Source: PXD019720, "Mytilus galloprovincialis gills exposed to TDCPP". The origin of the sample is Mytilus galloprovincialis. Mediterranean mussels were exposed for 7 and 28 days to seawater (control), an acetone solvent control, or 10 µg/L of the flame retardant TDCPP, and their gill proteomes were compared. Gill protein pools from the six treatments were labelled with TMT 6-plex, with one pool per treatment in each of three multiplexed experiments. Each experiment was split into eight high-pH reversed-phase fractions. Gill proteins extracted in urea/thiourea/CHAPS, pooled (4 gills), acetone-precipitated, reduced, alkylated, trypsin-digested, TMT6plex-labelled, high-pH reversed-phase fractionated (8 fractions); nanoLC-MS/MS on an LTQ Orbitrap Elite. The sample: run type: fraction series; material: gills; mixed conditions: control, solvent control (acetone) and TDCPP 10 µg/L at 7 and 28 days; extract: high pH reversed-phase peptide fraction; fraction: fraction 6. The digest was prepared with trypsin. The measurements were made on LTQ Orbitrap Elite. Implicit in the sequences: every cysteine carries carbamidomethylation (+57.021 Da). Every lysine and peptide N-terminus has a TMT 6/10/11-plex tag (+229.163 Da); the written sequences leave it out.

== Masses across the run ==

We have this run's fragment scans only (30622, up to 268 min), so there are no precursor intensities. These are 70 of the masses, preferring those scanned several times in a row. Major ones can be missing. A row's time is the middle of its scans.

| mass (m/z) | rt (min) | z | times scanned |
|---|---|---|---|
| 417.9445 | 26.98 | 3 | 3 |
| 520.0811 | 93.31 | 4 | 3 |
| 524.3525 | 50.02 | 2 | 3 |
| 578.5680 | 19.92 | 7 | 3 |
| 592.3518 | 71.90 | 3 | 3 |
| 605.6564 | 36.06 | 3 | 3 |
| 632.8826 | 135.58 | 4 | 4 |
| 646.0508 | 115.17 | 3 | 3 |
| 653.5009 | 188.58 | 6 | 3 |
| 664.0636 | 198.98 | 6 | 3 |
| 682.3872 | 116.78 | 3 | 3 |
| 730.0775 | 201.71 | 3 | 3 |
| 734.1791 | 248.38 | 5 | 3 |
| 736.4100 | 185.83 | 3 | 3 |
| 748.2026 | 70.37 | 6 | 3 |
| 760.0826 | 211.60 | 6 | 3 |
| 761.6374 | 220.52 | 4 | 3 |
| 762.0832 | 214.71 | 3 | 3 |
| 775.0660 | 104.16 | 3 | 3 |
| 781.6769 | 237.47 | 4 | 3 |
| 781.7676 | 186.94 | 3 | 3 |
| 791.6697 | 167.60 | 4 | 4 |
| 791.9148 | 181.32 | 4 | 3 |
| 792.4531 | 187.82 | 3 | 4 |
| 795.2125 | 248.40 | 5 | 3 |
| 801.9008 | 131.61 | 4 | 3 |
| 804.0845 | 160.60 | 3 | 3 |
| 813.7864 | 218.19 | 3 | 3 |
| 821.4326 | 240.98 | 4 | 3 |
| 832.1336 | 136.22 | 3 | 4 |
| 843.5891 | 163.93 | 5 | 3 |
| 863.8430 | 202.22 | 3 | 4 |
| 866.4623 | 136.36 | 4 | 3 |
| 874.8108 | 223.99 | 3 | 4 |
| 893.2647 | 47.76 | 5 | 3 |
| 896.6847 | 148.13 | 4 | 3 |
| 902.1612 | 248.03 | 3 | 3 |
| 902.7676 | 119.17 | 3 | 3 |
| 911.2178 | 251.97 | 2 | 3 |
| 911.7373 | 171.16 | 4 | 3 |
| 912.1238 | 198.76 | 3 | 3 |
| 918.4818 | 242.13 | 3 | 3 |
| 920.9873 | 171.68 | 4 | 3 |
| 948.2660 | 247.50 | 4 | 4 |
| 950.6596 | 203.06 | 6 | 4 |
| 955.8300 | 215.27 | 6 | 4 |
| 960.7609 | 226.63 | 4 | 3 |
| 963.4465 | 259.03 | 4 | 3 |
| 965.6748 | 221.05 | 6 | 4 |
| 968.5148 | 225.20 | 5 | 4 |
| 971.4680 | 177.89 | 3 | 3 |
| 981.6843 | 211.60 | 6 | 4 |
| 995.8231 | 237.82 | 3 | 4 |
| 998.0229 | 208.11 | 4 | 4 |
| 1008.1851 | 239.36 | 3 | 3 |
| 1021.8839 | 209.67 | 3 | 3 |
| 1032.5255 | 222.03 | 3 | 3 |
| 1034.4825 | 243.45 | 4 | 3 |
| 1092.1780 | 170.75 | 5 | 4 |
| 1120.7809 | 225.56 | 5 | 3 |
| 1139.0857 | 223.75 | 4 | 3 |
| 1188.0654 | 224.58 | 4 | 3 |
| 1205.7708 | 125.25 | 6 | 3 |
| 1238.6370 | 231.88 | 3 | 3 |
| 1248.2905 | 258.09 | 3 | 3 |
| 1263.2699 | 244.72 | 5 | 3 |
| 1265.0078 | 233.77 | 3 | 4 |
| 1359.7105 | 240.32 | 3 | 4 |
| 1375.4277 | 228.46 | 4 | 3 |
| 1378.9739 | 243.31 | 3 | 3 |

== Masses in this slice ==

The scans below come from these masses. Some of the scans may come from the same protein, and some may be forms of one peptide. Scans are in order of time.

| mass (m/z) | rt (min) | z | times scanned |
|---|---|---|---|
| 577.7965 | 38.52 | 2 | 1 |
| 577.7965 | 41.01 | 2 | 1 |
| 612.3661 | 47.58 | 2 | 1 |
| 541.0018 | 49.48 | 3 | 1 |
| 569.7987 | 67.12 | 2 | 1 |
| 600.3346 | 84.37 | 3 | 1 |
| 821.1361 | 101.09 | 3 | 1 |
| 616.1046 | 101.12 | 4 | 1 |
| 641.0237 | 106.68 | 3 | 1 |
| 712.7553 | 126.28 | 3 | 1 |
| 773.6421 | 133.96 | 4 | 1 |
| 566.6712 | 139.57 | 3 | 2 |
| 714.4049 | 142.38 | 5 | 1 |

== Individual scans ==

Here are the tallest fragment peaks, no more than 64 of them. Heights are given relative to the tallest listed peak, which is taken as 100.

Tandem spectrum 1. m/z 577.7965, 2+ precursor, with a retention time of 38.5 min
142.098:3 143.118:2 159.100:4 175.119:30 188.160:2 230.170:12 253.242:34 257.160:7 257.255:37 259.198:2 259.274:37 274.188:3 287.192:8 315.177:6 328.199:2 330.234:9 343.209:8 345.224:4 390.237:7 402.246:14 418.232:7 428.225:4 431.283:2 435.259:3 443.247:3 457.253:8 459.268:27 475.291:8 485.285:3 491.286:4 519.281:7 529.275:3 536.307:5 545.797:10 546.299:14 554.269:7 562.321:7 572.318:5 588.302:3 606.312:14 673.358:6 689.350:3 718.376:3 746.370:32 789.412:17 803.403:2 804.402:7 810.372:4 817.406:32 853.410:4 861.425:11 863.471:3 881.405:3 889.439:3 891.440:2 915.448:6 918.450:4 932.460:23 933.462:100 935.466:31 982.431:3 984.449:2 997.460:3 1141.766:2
Best candidate: GMTSM[Oxidation]GAVR (99%)
Protein: Transgelin (MGAL_10B011673, A0A8B6E9J1)
Annotation: 175.119 (y1+); 230.170 (intact tag); 257.160 (y2-NH3+); 259.198 (a1+); 274.188 (y2+); 287.192 (b1+); 328.199 (y3-NH3+); 345.224 (y3+); 390.237 (a2+); 402.246 (y4+); 418.232 (b2+); 485.285 (y5-CH4SO+); 491.286 (a3+); 519.281 (b3+); 545.797 (precursor-CH4SO++); 572.318 (y6-CH4SO+); 588.302 (b4-H2O+); 606.312 (b4+); 673.358 (y7-CH4SO+); 689.350 (b5-CH4SO+); 746.370 (b6-CH4SO+); 804.402 (y8-CH4SO+); 810.372 (b6+); 817.406 (b7-CH4SO+); 853.410 (a7+); 881.405 (b7+)

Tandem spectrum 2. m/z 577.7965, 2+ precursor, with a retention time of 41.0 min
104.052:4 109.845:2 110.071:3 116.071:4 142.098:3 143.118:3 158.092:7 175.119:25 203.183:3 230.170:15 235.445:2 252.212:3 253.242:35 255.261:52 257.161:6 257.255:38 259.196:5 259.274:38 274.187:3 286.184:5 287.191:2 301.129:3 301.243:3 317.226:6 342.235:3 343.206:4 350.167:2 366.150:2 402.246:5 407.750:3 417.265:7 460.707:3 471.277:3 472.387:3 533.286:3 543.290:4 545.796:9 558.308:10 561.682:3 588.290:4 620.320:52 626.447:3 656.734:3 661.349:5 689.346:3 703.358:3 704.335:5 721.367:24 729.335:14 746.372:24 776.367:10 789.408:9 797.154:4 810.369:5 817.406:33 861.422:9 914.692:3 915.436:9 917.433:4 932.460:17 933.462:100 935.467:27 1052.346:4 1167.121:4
Same precursor as scan 1, but 2 min later. A modification may sit on another residue here, which would move the fragments between the two sites. The peaks in common include scan 1's b1+, b6+, y1+, y2+ and y4+.
Best candidate: GM[Oxidation]TSMGAVR (99%)
Protein: Transgelin (MGAL_10B011673, A0A8B6E9J1)
Annotation: 104.052 (imm M); 158.092 (y1-NH3+); 175.119 (y1+); 230.170 (intact tag); 257.161 (y2-NH3+); 259.196 (a1+); 274.187 (y2+); 287.191 (b1+); 402.246 (y4+); 471.277 (b3-CH4SO+); 533.286 (y5+); 545.796 (precursor-CH4SO++); 558.308 (b4-CH4SO+); 620.320 (y6+); 689.346 (b5-CH4SO+); 703.358 (y7-H2O+); 704.335 (y7-NH3+); 721.367 (y7+); 746.372 (b6-CH4SO+); 810.369 (b6+); 817.406 (b7-CH4SO+)

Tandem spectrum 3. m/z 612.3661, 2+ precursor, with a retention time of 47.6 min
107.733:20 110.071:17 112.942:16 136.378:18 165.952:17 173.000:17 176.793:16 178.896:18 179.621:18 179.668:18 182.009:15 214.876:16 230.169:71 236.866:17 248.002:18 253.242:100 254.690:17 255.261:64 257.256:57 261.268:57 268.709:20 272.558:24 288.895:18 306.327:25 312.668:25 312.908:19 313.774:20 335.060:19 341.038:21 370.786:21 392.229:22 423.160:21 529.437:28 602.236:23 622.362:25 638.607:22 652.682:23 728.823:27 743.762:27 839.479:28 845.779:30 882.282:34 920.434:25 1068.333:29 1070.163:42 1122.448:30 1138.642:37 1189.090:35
Best candidate: not identified

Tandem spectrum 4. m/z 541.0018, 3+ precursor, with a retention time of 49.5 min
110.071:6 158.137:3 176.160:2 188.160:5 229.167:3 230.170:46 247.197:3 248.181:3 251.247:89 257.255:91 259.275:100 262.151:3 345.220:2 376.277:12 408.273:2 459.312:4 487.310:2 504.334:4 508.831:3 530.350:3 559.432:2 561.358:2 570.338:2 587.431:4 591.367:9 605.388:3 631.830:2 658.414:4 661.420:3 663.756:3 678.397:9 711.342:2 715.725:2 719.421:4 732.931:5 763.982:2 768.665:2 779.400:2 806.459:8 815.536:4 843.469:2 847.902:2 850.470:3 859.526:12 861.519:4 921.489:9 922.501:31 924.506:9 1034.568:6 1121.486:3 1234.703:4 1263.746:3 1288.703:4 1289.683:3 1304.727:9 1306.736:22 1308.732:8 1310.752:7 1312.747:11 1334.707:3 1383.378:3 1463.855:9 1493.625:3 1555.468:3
Best candidate: KLDQSSQK (90%)
Protein: DUF4455 domain-containing protein (MGAL_10B074286, A0A8B6C920)
Annotation: 230.170 (intact tag); 376.277 (y1+); 408.273 (b3++); 487.310 (y2-NH3+); 504.334 (y2+); 559.432 (a1+); 587.431 (b1+); 591.367 (y3+); 678.397 (y4+); 806.459 (y5+); 815.536 (b3+); 921.489 (y6+); 1034.568 (y7+)

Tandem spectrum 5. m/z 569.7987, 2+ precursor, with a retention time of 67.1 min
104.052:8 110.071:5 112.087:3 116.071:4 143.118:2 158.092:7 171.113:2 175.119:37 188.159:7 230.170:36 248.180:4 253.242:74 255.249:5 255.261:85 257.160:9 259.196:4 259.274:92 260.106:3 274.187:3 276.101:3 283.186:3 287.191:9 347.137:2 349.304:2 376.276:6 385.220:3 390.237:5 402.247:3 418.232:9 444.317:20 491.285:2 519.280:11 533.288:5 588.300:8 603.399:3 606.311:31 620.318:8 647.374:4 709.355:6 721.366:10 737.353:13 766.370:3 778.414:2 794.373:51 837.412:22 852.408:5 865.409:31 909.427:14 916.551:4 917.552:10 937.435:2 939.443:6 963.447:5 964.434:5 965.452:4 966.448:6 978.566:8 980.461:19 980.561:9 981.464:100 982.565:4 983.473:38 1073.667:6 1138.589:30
Compared with scan 1, the neutral mass is about 16.00 Da lighter. Shared peaks include that scan's b1+, b2+, b3+, b4+, y1+, y2+ and y4+. Moved by the same mass: that scan's b6+ to 794.373, b7+ to 865.409.
Best candidate: GMTSMGAVR (99%)
Protein: Transgelin (MGAL_10B011673, A0A8B6E9J1)
Annotation: 104.052 (imm M); 112.087 (imm R-NH3); 158.092 (y1-NH3+); 175.119 (y1+); 230.170 (intact tag); 257.160 (y2-NH3+); 259.196 (a1+); 260.106 (int. MGA); 274.187 (y2+); 276.101 (int. SMG); 287.191 (b1+); 347.137 (int. SMGA); 385.220 (y4-NH3+); 390.237 (a2+); 402.247 (y4+); 418.232 (b2+); 491.285 (a3+); 519.280 (b3+); 533.288 (y5+); 588.300 (b4-H2O+); 606.311 (b4+); 620.318 (y6+); 709.355 (a5+); 721.366 (y7+); 737.353 (b5+); 794.373 (b6+); 837.412 (a7+); 852.408 (y8+); 865.409 (b7+); 1138.589 (precursor+)

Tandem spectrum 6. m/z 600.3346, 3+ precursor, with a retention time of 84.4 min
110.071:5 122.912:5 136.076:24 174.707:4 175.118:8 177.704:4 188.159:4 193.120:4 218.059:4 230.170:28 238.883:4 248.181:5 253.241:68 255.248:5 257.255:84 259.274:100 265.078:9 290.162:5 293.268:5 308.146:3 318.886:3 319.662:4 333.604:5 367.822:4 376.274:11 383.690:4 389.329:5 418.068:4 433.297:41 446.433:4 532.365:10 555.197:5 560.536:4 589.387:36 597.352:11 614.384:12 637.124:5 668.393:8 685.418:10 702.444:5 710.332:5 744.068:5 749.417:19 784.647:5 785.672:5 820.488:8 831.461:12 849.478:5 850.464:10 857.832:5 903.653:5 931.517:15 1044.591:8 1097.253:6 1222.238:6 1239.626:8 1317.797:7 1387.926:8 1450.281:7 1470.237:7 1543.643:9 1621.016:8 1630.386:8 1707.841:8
Best candidate: RIDAYTTCGVGK (99%)
Protein: RNA helicase (MGAL_10B000515, A0A8B6E1R9)
Annotation: 136.076 (imm Y); 230.170 (intact tag); 376.274 (y1+); 433.297 (y2+); 532.365 (y3+); 589.387 (y4+); 597.352 (b3-NH3+); 614.384 (b3+); 668.393 (b4-NH3+); 685.418 (b4+); 749.417 (y5+); 831.461 (b5-NH3+); 850.464 (y6+); 931.517 (b6-H2O+)

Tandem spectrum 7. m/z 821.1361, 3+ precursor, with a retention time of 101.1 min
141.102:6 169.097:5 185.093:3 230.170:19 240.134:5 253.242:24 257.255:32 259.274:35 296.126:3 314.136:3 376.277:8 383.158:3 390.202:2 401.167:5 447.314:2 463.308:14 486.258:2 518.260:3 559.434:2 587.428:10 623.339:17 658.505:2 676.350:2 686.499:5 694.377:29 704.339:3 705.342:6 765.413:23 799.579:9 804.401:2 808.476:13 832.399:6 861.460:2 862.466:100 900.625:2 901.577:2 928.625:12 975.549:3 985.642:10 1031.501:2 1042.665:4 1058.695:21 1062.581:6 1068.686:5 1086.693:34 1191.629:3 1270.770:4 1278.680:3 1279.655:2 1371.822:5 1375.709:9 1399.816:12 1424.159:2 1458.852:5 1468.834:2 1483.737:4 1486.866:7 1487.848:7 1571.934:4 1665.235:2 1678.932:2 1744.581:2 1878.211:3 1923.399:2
Best candidate: KVIEGTPSESLPAACSK (99%)
Protein: Transgelin (MGAL_10B011673, A0A8B6E9J1)
Annotation: 141.102 (int. PA-CO); 169.097 (int. PA); 185.093 (int. PS); 230.170 (intact tag); 240.134 (int. PAA); 296.126 (int. PSE-H2O); 314.136 (int. PSE); 376.277 (y1+); 401.167 (int. PSES); 463.308 (y2+); 559.434 (a1+); 587.428 (b1+); 623.339 (y3+); 658.505 (a2+); 686.499 (b2+); 694.377 (y4+); 765.413 (y5+); 799.579 (b3+); 862.466 (y6+); 900.625 (a4+); 928.625 (b4+); 975.549 (y7+); 985.642 (b5+); 1058.695 (a6+); 1062.581 (y8+); 1068.686 (b6-H2O+); 1086.693 (b6+); 1191.629 (y9+); 1270.770 (b8+); 1371.822 (a9+); 1375.709 (y11+); 1399.816 (b9+); 1458.852 (a10+); 1468.834 (b10-H2O+); 1486.866 (b10+)

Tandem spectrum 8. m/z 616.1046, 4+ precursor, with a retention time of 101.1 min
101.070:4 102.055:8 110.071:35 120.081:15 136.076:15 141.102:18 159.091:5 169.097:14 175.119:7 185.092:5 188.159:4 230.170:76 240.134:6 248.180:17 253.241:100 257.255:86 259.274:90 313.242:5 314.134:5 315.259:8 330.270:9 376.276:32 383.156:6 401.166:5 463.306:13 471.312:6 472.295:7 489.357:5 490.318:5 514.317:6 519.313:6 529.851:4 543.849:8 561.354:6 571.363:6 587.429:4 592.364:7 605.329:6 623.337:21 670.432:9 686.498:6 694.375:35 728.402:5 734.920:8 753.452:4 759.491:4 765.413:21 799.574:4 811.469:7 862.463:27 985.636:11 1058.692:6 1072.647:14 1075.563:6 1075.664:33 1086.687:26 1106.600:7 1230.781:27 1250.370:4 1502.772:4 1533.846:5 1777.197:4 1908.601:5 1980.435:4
Same neutral mass as scan 7, in a different charge state and at about the same time. Shared peaks include scan 7's b5+, b6+, y1+, y2+, y3+, y4+, y5+ and y6+.
Best candidate: KVIEGTPSESLPAACSK (99%)
Protein: Transgelin (MGAL_10B011673, A0A8B6E9J1)
Annotation: 102.055 (imm E); 230.170 (intact tag); 240.134 (int. PAA); 314.134 (int. PSE); 376.276 (y1+); 401.166 (int. PSES); 463.306 (y2+); 543.849 (b6++); 587.429 (b1+); 605.329 (y3-H2O+); 623.337 (y3+); 686.498 (b2+); 694.375 (y4+); 734.920 (b10-H2O++); 765.413 (y5+); 799.574 (b3+); 862.463 (y6+); 985.636 (b5+); 1058.692 (a6+); 1086.687 (b6+)

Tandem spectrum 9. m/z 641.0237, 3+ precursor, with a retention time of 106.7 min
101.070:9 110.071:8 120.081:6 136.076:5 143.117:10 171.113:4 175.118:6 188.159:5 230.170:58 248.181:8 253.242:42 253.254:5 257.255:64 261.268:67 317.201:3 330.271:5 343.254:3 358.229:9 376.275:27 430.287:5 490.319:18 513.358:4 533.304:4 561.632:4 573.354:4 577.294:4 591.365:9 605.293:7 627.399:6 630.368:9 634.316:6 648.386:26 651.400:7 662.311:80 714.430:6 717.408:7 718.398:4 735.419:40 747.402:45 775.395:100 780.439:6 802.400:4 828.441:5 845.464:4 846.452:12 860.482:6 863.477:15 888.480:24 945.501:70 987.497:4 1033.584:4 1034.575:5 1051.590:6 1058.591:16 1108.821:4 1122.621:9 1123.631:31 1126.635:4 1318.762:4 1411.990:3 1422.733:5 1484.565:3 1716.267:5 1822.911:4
Best candidate: QSCGLIGLQSGTNK (99%)
Protein: Transgelin (MGAL_10B011673, A0A8B6E9J1)
Annotation: 101.070 (imm Q); 143.117 (int. GL-CO); 171.113 (int. GL); 230.170 (intact tag); 358.229 (b1+); 376.275 (y1+); 490.319 (y2+); 573.354 (y3-H2O+); 577.294 (a3+); 591.365 (y3+); 605.293 (b3+); 634.316 (a4+); 648.386 (y4+); 662.311 (b4+); 717.408 (y5-H2O+); 718.398 (y5-NH3+); 735.419 (y5+); 747.402 (a5+); 775.395 (b5+); 845.464 (y6-H2O+); 846.452 (y6-NH3+); 860.482 (a6+); 863.477 (y6+); 888.480 (b6+); 945.501 (b7+); 1033.584 (y8+); 1058.591 (b8+)

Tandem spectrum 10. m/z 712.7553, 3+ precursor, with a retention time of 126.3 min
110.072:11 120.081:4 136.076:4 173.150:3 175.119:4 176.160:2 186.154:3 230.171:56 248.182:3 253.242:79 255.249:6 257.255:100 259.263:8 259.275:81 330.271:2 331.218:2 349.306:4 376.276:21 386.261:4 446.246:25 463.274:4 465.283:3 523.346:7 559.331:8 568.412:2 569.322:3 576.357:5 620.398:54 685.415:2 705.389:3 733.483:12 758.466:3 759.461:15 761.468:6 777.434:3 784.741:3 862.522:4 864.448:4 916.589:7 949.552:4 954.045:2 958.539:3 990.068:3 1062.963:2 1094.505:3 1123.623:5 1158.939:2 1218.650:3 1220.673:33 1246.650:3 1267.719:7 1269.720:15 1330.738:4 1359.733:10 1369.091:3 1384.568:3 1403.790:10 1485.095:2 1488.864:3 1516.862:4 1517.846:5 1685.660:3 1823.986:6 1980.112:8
Best candidate: TDLKPSSSELPFK (99%)
Protein: Transgelin (MGAL_10B011673, A0A8B6E9J1)
Annotation: 120.081 (imm F); 230.171 (intact tag); 331.218 (b1+); 376.276 (y1+); 446.246 (b2+); 523.346 (y2+); 559.331 (b3+); 620.398 (y3+); 733.483 (y4+); 862.522 (y5+); 916.589 (b4+); 949.552 (y6+); 1123.623 (y8+); 1220.673 (y9+); 1403.790 (b9+); 1488.864 (a10+); 1516.862 (b10+)

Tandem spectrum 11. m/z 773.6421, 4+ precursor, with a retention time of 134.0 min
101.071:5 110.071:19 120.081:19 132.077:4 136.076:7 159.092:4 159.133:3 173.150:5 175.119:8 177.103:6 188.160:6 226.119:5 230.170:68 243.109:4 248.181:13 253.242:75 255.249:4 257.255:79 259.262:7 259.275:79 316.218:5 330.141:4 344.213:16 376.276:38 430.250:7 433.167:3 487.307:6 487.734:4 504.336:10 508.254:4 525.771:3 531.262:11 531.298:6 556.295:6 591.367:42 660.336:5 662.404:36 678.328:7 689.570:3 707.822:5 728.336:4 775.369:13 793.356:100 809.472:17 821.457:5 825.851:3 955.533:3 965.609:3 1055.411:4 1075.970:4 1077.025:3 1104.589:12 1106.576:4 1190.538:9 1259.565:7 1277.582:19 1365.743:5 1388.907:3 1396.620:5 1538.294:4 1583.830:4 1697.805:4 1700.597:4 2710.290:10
Best candidate: ADDFDPQTASHIGLQAGSNQFASQK (99%)
Protein: Transgelin (MGAL_10B011673, A0A8B6E9J1)
Annotation: 101.071 (imm Q); 110.071 (imm H); 120.081 (imm F); 230.170 (intact tag); 330.141 (int. SNQ); 376.276 (y1+); 487.307 (y2-NH3+); 504.336 (y2+); 531.262 (b3+); 591.367 (y3+); 662.404 (y4+); 678.328 (b4+); 707.822 (b11++); 793.356 (b5+); 809.472 (y5+); 1259.565 (b10-H2O+); 1277.582 (b10+)

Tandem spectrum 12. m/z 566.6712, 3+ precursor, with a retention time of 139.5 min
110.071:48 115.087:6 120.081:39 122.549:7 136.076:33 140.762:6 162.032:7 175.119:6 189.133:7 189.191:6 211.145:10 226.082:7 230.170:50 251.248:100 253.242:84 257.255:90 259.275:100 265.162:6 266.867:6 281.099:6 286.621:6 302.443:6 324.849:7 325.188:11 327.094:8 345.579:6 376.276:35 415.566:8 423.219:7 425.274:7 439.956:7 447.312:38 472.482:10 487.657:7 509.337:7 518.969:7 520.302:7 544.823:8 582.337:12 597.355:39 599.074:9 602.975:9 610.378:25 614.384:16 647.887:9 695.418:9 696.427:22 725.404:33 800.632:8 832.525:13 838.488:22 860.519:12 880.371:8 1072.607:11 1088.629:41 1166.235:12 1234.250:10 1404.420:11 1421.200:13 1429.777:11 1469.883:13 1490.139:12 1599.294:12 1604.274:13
Best candidate: IRDVFLDYAK (99%)
Protein: DUF4455 domain-containing protein (MGAL_10B074286, A0A8B6C920)
Annotation: 120.081 (imm F); 136.076 (imm Y); 230.170 (intact tag); 376.276 (y1+); 447.312 (y2+); 544.823 (b7++); 597.355 (b3-NH3+); 610.378 (y3+); 614.384 (b3+); 696.427 (b4-NH3+); 725.404 (y4+); 832.525 (a5+); 838.488 (y5+); 860.519 (b5+); 1088.629 (b7+)

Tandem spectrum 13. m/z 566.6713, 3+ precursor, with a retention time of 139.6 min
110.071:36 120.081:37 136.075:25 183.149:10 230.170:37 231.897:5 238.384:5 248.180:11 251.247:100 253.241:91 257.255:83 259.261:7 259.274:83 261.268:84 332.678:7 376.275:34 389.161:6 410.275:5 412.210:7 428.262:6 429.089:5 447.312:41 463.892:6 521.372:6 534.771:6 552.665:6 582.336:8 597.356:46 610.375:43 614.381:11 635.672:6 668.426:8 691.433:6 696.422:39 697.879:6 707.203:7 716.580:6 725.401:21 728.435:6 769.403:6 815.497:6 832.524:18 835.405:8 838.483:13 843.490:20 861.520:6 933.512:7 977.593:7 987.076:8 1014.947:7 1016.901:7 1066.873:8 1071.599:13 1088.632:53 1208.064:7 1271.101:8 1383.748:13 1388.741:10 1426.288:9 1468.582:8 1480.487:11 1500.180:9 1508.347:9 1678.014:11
The same precursor as scan 12 and at about the same time. Recurring here: that scan's b3+, b7+, y1+, y2+, y3+, y4+ and y5+.
Best candidate: IRDVFLDYAK (99%)
Protein: DUF4455 domain-containing protein (MGAL_10B074286, A0A8B6C920)
Annotation: 120.081 (imm F); 136.075 (imm Y); 230.170 (intact tag); 376.275 (y1+); 447.312 (y2+); 597.356 (b3-NH3+); 610.375 (y3+); 614.381 (b3+); 696.422 (b4-NH3+); 725.401 (y4+); 838.483 (y5+); 843.490 (b5-NH3+); 1071.599 (b7-NH3+); 1088.632 (b7+)

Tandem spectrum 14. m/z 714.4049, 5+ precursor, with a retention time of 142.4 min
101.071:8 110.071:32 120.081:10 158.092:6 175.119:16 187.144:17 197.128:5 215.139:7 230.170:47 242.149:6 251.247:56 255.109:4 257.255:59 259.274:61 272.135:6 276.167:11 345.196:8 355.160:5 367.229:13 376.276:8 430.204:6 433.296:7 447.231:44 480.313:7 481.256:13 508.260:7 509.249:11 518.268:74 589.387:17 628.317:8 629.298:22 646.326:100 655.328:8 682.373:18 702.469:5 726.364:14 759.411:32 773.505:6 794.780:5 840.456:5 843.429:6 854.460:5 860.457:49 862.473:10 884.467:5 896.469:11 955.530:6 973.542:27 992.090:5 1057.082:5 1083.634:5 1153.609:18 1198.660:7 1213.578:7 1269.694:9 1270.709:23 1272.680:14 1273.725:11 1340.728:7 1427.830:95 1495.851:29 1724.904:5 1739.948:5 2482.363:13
Best candidate: HISDIKVEDLDKEGNTLLTLQAGTNR (99%)
Protein: Transgelin (MGAL_10B011673, A0A8B6E9J1)
Annotation: 101.071 (imm Q); 110.071 (imm H); 158.092 (y1-NH3+); 175.119 (y1+); 187.144 (int. TL-CO); 197.128 (int. TL-H2O); 215.139 (int. TL); 230.170 (intact tag); 242.149 (int. LQ); 272.135 (y2-NH3+); 367.229 (b1+); 430.204 (y4-NH3+); 447.231 (y4+); 480.313 (b2+); 518.268 (y5+); 628.317 (y6-H2O+); 629.298 (y6-NH3+); 646.326 (y6+); 682.373 (b4+); 759.411 (y7+); 843.429 (y8-NH3+); 860.457 (y8+); 955.530 (y9-H2O+); 973.542 (y9+); 1340.728 (y13-H2O+); 1495.851 (b9+); 2482.363 (b16+)

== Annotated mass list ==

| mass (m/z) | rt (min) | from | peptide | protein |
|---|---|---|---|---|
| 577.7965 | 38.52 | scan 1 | GMTSM[Oxidation]GAVR | Transgelin (A0A8B6E9J1) |
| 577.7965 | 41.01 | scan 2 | GM[Oxidation]TSMGAVR | Transgelin (A0A8B6E9J1) |
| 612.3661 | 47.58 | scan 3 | unlabelled | - |
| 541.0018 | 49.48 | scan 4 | KLDQSSQK | DUF4455 domain-containing protein (A0A8B6C920) |
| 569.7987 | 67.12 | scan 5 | GMTSMGAVR | Transgelin (A0A8B6E9J1) |
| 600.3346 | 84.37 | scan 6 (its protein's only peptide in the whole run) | RIDAYTTCGVGK | RNA helicase (A0A8B6E1R9) (rests on one peptide) |
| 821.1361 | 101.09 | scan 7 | KVIEGTPSESLPAACSK | Transgelin (A0A8B6E9J1) |
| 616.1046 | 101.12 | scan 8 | KVIEGTPSESLPAACSK | Transgelin (A0A8B6E9J1) |
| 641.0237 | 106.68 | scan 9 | QSCGLIGLQSGTNK | Transgelin (A0A8B6E9J1) |
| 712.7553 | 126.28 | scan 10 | TDLKPSSSELPFK | Transgelin (A0A8B6E9J1) |
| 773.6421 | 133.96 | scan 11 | ADDFDPQTASHIGLQAGSNQFASQK | Transgelin (A0A8B6E9J1) |
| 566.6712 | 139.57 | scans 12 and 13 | IRDVFLDYAK | DUF4455 domain-containing protein (A0A8B6C920) |
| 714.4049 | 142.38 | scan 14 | HISDIKVEDLDKEGNTLLTLQAGTNR | Transgelin (A0A8B6E9J1) |

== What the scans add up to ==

- Scans 1, 2, 5, 7, 8, 9, 10, 11 and 14: 6 peptides of Transgelin (MGAL_10B011673, A0A8B6E9J1). These scans cover residues 65-94, 198-223, 284-317 and 430-443 of its 614 residues.
- Scans 4, 12 and 13: 2 peptides of DUF4455 domain-containing protein (MGAL_10B074286, A0A8B6C920). These scans cover residues 237-246 and 878-885 of its 1503 residues.